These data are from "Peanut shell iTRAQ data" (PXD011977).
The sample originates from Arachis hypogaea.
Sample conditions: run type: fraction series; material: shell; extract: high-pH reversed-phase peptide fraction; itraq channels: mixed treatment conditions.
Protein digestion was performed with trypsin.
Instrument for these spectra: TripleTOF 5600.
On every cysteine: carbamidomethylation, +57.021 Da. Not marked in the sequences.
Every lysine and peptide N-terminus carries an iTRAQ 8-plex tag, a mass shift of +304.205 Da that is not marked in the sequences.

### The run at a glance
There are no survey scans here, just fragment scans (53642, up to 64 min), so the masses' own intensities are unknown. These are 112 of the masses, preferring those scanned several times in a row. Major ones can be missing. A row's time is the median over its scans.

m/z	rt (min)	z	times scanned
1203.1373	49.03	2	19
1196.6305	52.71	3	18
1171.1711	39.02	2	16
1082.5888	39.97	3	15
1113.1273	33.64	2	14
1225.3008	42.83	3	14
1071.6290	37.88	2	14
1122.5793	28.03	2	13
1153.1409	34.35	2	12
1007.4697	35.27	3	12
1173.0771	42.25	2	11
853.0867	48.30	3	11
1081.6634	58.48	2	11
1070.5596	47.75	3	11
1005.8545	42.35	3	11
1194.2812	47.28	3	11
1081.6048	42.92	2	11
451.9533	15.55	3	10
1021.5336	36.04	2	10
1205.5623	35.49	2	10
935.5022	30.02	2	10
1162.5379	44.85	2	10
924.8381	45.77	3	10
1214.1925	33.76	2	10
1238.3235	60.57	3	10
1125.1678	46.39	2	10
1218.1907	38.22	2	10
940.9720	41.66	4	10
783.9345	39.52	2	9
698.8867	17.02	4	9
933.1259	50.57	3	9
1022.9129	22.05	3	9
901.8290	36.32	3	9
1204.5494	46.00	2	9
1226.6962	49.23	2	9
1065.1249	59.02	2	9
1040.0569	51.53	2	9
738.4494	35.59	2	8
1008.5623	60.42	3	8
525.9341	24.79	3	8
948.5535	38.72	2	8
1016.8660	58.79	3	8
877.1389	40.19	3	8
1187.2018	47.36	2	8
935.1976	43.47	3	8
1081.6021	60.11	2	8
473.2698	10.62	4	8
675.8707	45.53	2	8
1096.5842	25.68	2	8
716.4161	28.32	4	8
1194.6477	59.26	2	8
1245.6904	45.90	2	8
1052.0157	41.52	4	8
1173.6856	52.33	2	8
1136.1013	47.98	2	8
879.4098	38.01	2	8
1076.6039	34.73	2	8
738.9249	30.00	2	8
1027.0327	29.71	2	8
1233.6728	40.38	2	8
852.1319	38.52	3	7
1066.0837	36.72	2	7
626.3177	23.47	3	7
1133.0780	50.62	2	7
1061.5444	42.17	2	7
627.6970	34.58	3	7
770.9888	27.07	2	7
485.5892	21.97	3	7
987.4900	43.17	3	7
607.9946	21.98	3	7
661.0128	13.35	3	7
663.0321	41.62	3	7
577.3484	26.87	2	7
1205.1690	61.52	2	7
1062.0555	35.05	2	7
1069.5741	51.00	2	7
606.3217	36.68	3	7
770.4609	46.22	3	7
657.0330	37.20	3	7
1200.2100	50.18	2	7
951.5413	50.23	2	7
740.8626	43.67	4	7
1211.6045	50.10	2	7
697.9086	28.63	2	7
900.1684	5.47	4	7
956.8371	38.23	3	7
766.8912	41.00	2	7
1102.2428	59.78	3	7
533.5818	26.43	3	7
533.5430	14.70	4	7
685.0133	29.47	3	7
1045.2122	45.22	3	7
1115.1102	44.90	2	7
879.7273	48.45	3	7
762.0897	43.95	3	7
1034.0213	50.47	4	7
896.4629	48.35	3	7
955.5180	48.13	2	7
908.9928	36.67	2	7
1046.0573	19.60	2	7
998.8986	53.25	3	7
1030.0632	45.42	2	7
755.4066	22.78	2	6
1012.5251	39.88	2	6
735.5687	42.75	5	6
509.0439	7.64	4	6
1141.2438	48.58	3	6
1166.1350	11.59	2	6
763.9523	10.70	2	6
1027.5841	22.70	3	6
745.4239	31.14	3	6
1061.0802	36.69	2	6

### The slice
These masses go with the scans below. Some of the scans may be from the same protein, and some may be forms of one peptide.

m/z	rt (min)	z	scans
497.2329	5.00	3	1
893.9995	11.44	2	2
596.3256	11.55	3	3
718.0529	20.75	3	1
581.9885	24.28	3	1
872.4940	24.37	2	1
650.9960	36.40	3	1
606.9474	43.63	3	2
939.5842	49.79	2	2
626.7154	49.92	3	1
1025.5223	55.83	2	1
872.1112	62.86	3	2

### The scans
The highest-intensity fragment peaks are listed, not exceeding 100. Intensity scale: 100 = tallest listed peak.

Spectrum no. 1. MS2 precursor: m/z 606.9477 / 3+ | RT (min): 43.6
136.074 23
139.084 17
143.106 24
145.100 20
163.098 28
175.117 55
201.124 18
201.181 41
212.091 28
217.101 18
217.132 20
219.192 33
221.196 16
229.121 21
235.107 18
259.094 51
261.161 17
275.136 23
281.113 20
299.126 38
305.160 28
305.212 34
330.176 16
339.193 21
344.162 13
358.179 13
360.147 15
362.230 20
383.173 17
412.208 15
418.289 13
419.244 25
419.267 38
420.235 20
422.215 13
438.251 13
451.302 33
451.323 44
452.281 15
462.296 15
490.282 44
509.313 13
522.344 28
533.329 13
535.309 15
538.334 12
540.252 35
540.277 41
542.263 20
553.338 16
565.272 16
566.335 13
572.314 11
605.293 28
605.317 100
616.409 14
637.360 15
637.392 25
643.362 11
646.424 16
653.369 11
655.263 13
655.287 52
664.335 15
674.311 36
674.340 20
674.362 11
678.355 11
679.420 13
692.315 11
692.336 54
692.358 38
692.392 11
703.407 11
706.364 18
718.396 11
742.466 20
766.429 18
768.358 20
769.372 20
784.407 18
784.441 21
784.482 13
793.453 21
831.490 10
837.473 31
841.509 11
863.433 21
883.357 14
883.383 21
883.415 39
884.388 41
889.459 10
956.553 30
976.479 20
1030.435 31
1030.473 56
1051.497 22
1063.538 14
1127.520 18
First choice: GGADSPFDLDSMFR, probability 0.99
Source protein: J domain-containing protein (Ahy_A03g012202, A0A445DSV9)
Matched peaks:
m/z 175.117: y1
m/z 305.160: y2-17
m/z 305.212: whole tag
m/z 362.230: b1
m/z 462.296: a3
m/z 540.252: y4
m/z 605.317: b4
m/z 655.287: y5
m/z 674.340: b5-18
m/z 692.358: b5
m/z 768.358: y6
m/z 883.383: y7
m/z 1030.473: y8
m/z 1051.497: b8
m/z 1127.520: y9

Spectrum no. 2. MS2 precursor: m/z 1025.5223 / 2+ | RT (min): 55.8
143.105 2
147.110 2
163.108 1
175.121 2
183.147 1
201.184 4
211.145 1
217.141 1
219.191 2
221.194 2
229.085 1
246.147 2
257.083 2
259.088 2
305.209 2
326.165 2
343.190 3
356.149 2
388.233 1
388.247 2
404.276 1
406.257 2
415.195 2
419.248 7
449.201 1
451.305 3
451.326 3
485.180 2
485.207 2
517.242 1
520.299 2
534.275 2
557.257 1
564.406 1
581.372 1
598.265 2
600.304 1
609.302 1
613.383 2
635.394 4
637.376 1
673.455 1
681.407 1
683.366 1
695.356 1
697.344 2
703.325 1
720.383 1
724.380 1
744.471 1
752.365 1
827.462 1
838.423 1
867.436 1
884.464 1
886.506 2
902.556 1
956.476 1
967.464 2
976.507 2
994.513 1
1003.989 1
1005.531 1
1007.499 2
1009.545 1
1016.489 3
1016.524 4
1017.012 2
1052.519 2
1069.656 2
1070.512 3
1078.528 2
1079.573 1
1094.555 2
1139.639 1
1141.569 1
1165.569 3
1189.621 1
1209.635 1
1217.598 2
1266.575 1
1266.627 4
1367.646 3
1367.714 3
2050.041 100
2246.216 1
First choice: TGGYTTANFIWDLMR, probability 0.90
Source protein: Uncharacterized protein (Ahy_A10g047235, A0A445B242)
Matched peaks:
m/z 175.121: y1
m/z 406.257: b1
m/z 419.248: y3
m/z 517.242: y4-17
m/z 520.299: b3
m/z 534.275: y4
m/z 683.366: b4
m/z 703.325: y5-17
m/z 867.436: b6-18
m/z 1016.524: precursor-18(2+)
m/z 1017.012: precursor-17(2+)
m/z 1052.519: b8-18
m/z 1094.555: y8
m/z 1165.569: y9
m/z 1189.621: a9
m/z 1217.598: b9
m/z 1266.627: y10
m/z 2050.041: precursor

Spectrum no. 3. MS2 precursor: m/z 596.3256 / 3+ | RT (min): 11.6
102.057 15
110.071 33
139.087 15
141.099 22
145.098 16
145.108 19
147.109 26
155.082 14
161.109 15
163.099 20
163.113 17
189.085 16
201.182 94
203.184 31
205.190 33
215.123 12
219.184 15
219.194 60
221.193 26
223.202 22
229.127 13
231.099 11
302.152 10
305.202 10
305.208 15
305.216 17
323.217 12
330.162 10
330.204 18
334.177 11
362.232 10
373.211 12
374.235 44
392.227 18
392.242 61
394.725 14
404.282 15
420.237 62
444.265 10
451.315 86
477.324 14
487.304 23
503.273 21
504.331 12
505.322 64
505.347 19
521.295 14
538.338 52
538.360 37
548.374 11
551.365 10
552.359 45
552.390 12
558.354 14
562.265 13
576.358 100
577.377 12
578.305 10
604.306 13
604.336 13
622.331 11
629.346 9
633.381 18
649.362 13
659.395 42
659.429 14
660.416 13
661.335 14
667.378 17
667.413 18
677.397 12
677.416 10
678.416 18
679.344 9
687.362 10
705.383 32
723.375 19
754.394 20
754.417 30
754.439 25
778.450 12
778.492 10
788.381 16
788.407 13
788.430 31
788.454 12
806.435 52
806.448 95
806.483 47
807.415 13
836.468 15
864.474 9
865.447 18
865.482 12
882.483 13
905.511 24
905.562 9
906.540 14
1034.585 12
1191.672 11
First choice: SIATEVQSESK, probability 0.99
Source protein: Coatomer subunit beta' (Ahy_A09g046574, A0A445BQ71)
Matched peaks:
m/z 305.208: whole tag
m/z 330.162: int. TEV
m/z 392.242: b1
m/z 451.315: y1
m/z 477.324: a2
m/z 505.322: b2
m/z 538.360: y2
m/z 548.374: a3
m/z 558.354: b3-18
m/z 576.358: b3
m/z 659.395: b4-18
m/z 667.378: y3
m/z 677.416: b4
m/z 754.417: y4
m/z 778.450: a5
m/z 788.454: b5-18
m/z 806.448: b5
m/z 864.474: y5-18
m/z 865.447: y5-17
m/z 882.483: y5
m/z 905.511: b6

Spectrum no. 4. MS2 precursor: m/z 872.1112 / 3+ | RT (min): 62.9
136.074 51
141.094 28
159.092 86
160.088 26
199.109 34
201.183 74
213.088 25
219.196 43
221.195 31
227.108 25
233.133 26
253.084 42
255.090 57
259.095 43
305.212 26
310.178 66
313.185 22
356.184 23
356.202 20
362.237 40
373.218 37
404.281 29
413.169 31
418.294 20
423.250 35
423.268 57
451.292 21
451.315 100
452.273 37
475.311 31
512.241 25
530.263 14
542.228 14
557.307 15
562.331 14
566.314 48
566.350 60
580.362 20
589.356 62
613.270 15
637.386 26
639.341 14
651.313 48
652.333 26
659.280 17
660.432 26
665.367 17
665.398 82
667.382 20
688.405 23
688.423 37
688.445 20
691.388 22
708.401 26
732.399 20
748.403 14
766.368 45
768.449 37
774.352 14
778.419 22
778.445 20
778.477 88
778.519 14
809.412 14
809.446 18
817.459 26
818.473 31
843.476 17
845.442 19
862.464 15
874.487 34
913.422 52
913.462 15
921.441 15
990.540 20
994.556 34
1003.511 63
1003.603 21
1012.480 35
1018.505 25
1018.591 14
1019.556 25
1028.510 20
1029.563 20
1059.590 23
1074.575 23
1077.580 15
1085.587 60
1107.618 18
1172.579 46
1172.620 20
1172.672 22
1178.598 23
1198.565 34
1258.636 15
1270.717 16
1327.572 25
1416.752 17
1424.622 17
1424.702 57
First choice: FNVIPDSIPEWVFDFMPTR, probability 0.99
Source protein: Alkaline/neutral invertase (DS421_19g666290, A0A6B9VFP4)
Matched peaks:
m/z 159.092: Imm-W
m/z 305.212: whole tag
m/z 356.184: y3-17
m/z 373.218: y3
m/z 452.273: b1
m/z 566.314: b2
m/z 637.386: a3
m/z 651.313: y5
m/z 665.398: b3
m/z 766.368: y6
m/z 778.477: b4
m/z 913.422: y7
m/z 990.540: b6
m/z 1012.480: y8
m/z 1059.590: b7-18
m/z 1077.580: b7
m/z 1172.672: b8-18
m/z 1198.565: y9
m/z 1270.717: b9-17
m/z 1416.752: b10
Apparently also in the isolation window: GLNVEGEADSWDFGVGAGFYLNATQEK, charge 4, m/z 871.44; its peaks: y1 451.315, b3 589.356, b4 688.423, b6 874.487, y7 1107.618

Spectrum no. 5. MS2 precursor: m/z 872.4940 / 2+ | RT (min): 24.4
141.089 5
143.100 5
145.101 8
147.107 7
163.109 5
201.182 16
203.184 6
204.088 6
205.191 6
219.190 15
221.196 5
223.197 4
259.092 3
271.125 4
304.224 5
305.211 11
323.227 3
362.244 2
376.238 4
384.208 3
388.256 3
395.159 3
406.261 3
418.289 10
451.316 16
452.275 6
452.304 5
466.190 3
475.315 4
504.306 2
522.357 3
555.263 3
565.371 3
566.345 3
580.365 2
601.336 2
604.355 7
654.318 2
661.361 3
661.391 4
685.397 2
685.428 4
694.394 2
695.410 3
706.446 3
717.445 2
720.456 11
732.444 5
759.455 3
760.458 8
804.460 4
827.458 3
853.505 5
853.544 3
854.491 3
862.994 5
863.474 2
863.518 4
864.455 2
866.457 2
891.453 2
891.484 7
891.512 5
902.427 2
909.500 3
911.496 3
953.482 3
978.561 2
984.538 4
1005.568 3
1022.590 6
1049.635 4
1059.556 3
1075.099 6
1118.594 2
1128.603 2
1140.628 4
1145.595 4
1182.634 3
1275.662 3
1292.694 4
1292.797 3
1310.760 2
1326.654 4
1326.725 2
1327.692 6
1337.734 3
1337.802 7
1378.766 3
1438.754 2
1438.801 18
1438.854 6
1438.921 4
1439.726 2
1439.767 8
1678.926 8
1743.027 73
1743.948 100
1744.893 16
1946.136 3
First choice: LGEGVMPASFK, probability 0.90
Source protein: Alkaline/neutral invertase (DS421_19g666290, A0A6B9VFP4)
Matched peaks:
m/z 305.211: whole tag
m/z 418.289: b1
m/z 451.316: y1
m/z 475.315: b2
m/z 604.355: b3
m/z 661.391: b4
m/z 685.428: y3
m/z 760.458: b5
m/z 853.505: y5
m/z 863.474: precursor-18(2+)
m/z 891.484: b6
m/z 984.538: y6
m/z 1059.556: b8
m/z 1128.603: b9-18
m/z 1140.628: y8
m/z 1275.662: b10-18
m/z 1326.725: y10

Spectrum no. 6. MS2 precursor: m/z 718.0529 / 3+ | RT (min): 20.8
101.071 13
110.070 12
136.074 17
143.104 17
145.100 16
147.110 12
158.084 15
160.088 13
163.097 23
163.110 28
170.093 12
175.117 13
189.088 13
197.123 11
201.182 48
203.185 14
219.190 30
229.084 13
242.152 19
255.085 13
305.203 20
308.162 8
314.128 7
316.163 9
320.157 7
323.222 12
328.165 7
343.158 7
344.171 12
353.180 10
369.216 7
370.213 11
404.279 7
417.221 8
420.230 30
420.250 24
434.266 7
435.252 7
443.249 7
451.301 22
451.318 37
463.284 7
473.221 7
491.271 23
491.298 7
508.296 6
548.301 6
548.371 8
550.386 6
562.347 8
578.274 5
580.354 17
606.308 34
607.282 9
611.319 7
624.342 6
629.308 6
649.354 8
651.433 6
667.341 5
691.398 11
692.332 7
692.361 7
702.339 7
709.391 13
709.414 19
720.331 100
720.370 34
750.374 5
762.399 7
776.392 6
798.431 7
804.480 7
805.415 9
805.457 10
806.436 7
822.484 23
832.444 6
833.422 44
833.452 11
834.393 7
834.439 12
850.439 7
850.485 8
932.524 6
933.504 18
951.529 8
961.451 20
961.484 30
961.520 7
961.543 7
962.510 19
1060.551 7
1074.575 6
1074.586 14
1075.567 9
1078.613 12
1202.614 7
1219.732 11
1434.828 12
First choice: DADNLQLQQLEEK, probability 0.99
Source protein: FHA domain-containing protein (Ahy_A08g040840, A0A445C0R4)
Matched peaks:
m/z 101.071: Imm-Q
m/z 343.158: int. DNL
m/z 451.318: y1
m/z 463.284: a2
m/z 491.271: b2
m/z 562.347: y2-18
m/z 580.354: y2
m/z 606.308: b3
m/z 691.398: y3-18
m/z 702.339: b4-18
m/z 709.414: y3
m/z 804.480: y4-18
m/z 805.457: y4-17
m/z 822.484: y4
m/z 833.422: b5
m/z 932.524: y5-18
m/z 933.504: y5-17
m/z 961.484: b6
m/z 1074.575: b7
m/z 1078.613: y6
m/z 1202.614: b8

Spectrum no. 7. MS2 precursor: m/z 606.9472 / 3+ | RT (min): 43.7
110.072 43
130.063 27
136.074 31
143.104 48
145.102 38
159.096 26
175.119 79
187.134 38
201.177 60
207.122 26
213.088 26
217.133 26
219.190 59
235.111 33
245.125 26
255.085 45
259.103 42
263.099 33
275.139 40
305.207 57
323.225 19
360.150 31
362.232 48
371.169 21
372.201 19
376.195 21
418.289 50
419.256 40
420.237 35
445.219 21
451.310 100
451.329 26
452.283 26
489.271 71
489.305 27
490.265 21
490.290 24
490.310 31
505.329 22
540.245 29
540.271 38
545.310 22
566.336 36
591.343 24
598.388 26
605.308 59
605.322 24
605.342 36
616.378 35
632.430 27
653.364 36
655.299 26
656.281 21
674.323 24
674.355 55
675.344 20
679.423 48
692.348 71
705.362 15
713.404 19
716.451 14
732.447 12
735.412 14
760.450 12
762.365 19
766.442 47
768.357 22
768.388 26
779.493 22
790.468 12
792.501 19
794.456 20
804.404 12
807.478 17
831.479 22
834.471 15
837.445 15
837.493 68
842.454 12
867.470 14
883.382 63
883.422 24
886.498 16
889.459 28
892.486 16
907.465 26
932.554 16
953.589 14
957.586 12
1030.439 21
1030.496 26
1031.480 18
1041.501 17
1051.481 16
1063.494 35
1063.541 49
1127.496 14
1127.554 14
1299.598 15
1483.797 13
The same precursor as scan 1 and at about the same time. The peaks in common include that scan's b4, b5, b8, y1, y5, y6, y7 and y9.
First choice: GGADSPFDLDSMFR, probability 0.90
Source protein: J domain-containing protein (Ahy_A03g012202, A0A445DSV9)
Matched peaks:
m/z 175.119: y1
m/z 362.232: b1
m/z 419.256: b2
m/z 490.290: b3
m/z 605.322: b4
m/z 655.299: y5
m/z 656.281: y11-18(2+)
m/z 692.348: b5
m/z 768.357: y6
m/z 883.382: y7
m/z 1051.481: b8
m/z 1127.496: y9

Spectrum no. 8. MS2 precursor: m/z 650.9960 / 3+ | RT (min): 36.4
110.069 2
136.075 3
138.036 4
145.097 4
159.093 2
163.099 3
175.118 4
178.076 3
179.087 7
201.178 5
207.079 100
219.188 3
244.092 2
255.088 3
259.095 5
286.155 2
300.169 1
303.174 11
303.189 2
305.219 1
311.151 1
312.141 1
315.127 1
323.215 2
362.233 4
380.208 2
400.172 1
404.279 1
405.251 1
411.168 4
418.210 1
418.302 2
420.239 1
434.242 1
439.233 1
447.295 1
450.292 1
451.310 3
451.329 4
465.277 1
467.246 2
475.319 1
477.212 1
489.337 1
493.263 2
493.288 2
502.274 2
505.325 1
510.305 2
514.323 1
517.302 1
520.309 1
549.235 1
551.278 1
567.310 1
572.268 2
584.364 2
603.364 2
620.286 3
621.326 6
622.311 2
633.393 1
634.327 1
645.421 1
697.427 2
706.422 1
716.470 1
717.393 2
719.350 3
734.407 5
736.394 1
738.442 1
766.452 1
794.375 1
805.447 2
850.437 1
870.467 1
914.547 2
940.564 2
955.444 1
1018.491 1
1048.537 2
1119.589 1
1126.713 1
First choice: GMQIAQDALVAMN[Deamidated]QR, probability 0.98
Source protein: Uncharacterized protein (Ahy_A10g047235, A0A445B242)
Matched peaks:
m/z 175.118: y1
m/z 286.155: y2-17
m/z 303.174: y2
m/z 362.233: b1
m/z 418.210: y3
m/z 465.277: a2
m/z 549.235: y4
m/z 620.286: y5
m/z 621.326: b3
m/z 706.422: a4
m/z 717.393: b4-17
m/z 719.350: y6
m/z 734.407: b4
m/z 805.447: b5
m/z 1018.491: y9
m/z 1048.537: b7
m/z 1119.589: b8

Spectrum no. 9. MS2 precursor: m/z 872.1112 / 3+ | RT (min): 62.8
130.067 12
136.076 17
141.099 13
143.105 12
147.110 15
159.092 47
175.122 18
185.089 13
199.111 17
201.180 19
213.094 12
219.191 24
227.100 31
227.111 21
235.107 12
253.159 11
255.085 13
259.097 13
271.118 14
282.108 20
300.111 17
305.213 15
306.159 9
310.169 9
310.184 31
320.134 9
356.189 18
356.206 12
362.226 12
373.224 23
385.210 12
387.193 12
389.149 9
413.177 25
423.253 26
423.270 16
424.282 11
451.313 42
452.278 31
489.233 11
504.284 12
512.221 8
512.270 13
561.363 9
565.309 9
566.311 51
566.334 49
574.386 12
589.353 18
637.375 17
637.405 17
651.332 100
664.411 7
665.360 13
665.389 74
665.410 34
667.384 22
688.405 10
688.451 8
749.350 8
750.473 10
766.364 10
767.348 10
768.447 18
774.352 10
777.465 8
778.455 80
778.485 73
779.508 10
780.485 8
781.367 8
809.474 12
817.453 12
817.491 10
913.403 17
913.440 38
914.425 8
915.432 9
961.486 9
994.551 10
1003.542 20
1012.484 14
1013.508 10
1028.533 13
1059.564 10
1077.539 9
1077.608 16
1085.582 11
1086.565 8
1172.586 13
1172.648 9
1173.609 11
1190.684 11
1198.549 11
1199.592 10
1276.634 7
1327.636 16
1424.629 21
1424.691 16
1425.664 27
Same precursor as scan 4 and at about the same time. Shared peaks include that scan's b1, b3, b4, y3, y6, y7, y8 and y9.
First choice: FNVIPDSIPEWVFDFMPTR, probability 0.99
Source protein: Alkaline/neutral invertase (DS421_19g666290, A0A6B9VFP4)
Matched peaks:
m/z 159.092: Imm-W
m/z 175.122: y1
m/z 356.189: y3-17
m/z 373.224: y3
m/z 424.282: a1
m/z 452.278: b1
m/z 566.334: b2
m/z 637.405: a3
m/z 651.332: y5
m/z 665.389: b3
m/z 749.350: y6-17
m/z 766.364: y6
m/z 774.352: int. PEWVFD
m/z 778.485: b4
m/z 913.440: y7
m/z 1012.484: y8
m/z 1059.564: b7-18
m/z 1077.608: b7
m/z 1172.648: b8-18
m/z 1190.684: b8
m/z 1198.549: y9
m/z 1327.636: y10
m/z 1424.691: y11

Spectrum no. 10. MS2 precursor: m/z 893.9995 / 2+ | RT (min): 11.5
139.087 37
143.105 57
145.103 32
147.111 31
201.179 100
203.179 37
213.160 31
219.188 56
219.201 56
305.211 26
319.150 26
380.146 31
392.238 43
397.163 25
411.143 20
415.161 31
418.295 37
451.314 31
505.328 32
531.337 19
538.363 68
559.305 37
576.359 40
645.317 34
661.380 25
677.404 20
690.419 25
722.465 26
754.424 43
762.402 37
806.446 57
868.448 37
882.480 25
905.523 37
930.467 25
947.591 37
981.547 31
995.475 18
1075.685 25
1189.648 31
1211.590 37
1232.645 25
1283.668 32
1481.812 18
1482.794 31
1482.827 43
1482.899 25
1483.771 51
Same neutral mass as scan 3, at another charge and at about the same time. Recurring here: that scan's b2, b3, b4, b5, b6, y1, y4 and y5.
First choice: SIATEVQSESK, probability 0.99
Source protein: Coatomer subunit beta' (Ahy_A09g046574, A0A445BQ71)
Matched peaks:
m/z 305.211: whole tag
m/z 392.238: b1
m/z 451.314: y1
m/z 505.328: b2
m/z 576.359: b3
m/z 677.404: b4
m/z 754.424: y4
m/z 806.446: b5
m/z 882.480: y5
m/z 905.523: b6
m/z 981.547: y6
m/z 1232.645: b9-17

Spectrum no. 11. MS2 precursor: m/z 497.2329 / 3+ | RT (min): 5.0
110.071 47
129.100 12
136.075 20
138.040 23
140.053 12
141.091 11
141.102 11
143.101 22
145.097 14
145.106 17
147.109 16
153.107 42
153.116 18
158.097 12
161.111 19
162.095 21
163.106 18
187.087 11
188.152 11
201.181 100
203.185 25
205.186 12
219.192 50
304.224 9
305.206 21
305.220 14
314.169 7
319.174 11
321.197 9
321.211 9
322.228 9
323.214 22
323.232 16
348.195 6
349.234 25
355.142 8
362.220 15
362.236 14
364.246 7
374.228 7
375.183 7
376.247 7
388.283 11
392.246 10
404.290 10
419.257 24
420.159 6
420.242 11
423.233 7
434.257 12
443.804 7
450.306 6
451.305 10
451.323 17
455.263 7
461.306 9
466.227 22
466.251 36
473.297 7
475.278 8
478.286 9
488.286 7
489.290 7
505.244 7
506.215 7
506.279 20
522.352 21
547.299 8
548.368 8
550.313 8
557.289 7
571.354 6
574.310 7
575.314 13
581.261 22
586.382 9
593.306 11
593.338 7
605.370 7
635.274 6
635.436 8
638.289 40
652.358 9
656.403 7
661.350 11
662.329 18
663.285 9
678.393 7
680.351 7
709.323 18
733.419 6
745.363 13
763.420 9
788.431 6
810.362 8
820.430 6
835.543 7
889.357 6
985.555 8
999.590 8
First choice: GGSSSTAGDFGSR, probability 0.99
Source protein: J domain-containing protein (Ahy_A03g012202, A0A445DSV9)
Matched peaks:
m/z 319.174: y3
m/z 362.236: b1
m/z 419.257: b2
m/z 478.286: a3
m/z 488.286: b3-18
m/z 506.279: b3
m/z 575.314: b4-18
m/z 581.261: y5
m/z 638.289: y6
m/z 652.358: a5
m/z 662.329: b5-18
m/z 680.351: b5
m/z 709.323: y7
m/z 745.363: precursor(2+)
m/z 810.362: y8

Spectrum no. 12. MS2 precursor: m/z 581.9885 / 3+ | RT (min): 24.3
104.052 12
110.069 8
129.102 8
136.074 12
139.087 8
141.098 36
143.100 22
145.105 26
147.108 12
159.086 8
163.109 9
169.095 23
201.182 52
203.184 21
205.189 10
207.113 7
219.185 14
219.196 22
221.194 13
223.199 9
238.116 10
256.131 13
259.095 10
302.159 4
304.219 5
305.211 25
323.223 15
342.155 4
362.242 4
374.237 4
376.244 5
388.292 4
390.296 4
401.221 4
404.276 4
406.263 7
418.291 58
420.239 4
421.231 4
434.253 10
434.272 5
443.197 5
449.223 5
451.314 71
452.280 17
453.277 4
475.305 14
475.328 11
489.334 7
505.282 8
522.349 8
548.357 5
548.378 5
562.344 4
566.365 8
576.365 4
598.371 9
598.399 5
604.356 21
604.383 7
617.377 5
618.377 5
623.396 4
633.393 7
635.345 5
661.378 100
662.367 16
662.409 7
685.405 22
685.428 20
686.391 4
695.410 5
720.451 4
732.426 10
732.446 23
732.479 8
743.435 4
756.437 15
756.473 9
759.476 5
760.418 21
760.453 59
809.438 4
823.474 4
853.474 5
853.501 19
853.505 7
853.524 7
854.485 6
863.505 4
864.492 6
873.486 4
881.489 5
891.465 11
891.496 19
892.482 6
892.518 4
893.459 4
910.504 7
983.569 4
Same neutral mass as scan 5, in a different charge state and at about the same time. Shared peaks include scan 5's b1, b3, b4, b5, b6, y1, y3 and y5.
First choice: LGEGVMPASFK, probability 0.99
Source protein: Alkaline/neutral invertase (DS421_19g666290, A0A6B9VFP4)
Matched peaks:
m/z 104.052: Imm-M
m/z 238.116: int. PAS-18
m/z 256.131: int. PAS
m/z 305.211: whole tag
m/z 390.296: a1
m/z 418.291: b1
m/z 451.314: y1
m/z 576.365: a3
m/z 604.356: b3
m/z 635.345: y9(2+)
m/z 661.378: b4
m/z 685.428: y3
m/z 760.453: b5
m/z 853.505: y5
m/z 873.486: b6-18
m/z 891.496: b6

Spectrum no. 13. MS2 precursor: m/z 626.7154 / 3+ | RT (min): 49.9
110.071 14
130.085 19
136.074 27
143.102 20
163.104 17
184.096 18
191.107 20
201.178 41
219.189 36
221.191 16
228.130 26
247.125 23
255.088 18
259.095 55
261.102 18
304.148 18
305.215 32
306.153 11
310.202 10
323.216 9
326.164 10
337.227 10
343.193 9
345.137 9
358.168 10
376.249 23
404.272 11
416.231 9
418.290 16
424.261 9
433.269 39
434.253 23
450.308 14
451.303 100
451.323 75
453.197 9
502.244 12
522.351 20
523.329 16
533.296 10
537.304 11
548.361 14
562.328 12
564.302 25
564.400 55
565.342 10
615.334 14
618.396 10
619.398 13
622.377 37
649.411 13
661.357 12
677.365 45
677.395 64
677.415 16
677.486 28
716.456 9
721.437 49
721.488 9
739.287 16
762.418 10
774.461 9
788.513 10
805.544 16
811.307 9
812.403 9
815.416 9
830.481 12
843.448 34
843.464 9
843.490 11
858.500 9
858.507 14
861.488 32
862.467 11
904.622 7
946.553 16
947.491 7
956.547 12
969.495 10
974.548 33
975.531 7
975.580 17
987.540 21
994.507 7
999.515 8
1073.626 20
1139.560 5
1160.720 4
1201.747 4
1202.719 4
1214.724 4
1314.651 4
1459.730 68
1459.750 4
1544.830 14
First choice: QMLPSIVQLLK, probability 0.99
Source protein: Apoptosis inhibitor 5 (Ahy_A03g011478, A0A445DQT5)
Matched peaks:
m/z 433.269: b1
m/z 451.323: y1
m/z 564.302: b2
m/z 564.400: y2
m/z 649.411: a3
m/z 677.395: b3
m/z 677.486: y3
m/z 774.461: b4
m/z 788.513: y4-17
m/z 805.544: y4
m/z 843.464: b5-18
m/z 861.488: b5
m/z 904.622: y5
m/z 956.547: b6-18
m/z 974.548: b6
m/z 1073.626: b7

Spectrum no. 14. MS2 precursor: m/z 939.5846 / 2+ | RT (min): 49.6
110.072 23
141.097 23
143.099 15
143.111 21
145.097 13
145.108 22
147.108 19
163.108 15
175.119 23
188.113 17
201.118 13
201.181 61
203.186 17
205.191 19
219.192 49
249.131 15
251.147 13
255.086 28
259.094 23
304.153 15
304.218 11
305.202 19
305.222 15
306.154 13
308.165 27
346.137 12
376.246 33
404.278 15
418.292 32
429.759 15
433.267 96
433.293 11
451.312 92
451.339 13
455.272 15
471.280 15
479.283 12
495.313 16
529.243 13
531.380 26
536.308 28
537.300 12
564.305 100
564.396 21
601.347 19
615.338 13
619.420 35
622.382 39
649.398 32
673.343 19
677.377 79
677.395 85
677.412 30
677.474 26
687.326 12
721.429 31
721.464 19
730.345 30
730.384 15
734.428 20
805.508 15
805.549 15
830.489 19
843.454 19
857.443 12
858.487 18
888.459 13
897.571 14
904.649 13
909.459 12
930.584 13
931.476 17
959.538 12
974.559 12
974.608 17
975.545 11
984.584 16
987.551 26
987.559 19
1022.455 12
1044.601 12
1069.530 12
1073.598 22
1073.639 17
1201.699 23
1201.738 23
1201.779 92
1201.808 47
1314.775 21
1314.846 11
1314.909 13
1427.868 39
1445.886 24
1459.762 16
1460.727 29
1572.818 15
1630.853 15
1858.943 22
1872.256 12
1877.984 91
Same neutral mass as scan 13, at another charge and at about the same time. Recurring here: that scan's b2, b3, b6, b7, y1, y2, y3 and y4.
First choice: QMLPSIVQLLK, probability 0.99
Source protein: Apoptosis inhibitor 5 (Ahy_A03g011478, A0A445DQT5)
Matched peaks:
m/z 433.267: b1
m/z 451.312: y1
m/z 536.308: a2
m/z 564.305: b2
m/z 564.396: y2
m/z 649.398: a3
m/z 677.395: b3
m/z 677.474: y3
m/z 805.549: y4
m/z 843.454: b5-18
m/z 930.584: precursor-18(2+)
m/z 974.559: b6
m/z 1073.639: b7
m/z 1201.699: b8
m/z 1201.779: y8
m/z 1314.775: b9
m/z 1314.846: y9
m/z 1427.868: b10
m/z 1445.886: y10

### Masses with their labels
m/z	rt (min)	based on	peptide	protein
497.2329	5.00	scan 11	GGSSSTAGDFGSR	J domain-containing protein (A0A445DSV9)
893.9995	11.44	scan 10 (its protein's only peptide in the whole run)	SIATEVQSESK	Coatomer subunit beta' (A0A445BQ71) (rests on one peptide)
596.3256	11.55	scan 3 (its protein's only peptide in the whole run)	SIATEVQSESK	Coatomer subunit beta' (A0A445BQ71) (rests on one peptide)
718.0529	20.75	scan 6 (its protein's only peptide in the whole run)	DADNLQLQQLEEK	FHA domain-containing protein (A0A445C0R4) (rests on one peptide)
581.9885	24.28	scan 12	LGEGVMPASFK	Alkaline/neutral invertase (A0A6B9VFP4)
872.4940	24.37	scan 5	LGEGVMPASFK	Alkaline/neutral invertase (A0A6B9VFP4)
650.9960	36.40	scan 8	GMQIAQDALVAMN[Deamidated]QR	Uncharacterized protein (A0A445B242)
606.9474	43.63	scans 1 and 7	GGADSPFDLDSMFR	J domain-containing protein (A0A445DSV9)
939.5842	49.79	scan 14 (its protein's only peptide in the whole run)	QMLPSIVQLLK	Apoptosis inhibitor 5 (A0A445DQT5) (rests on one peptide)
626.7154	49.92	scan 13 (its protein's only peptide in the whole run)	QMLPSIVQLLK	Apoptosis inhibitor 5 (A0A445DQT5) (rests on one peptide)
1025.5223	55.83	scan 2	TGGYTTANFIWDLMR	Uncharacterized protein (A0A445B242)
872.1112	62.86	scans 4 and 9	FNVIPDSIPEWVFDFMPTR	Alkaline/neutral invertase (A0A6B9VFP4)

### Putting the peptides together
- Scans 1, 7 and 11: 2 peptides of J domain-containing protein (Ahy_A03g012202, A0A445DSV9). These scans cover residues 94-120 of its 959 residues.
- Scans 2 and 8: 2 peptides of Uncharacterized protein (Ahy_A10g047235, A0A445B242). These scans cover residues 379-393 and 414-428 of its 476 residues.
- Scans 4, 5, 9 and 12: 2 peptides of Alkaline/neutral invertase (DS421_19g666290, A0A6B9VFP4). These scans cover residues 170-180 and 349-367 of its 555 residues.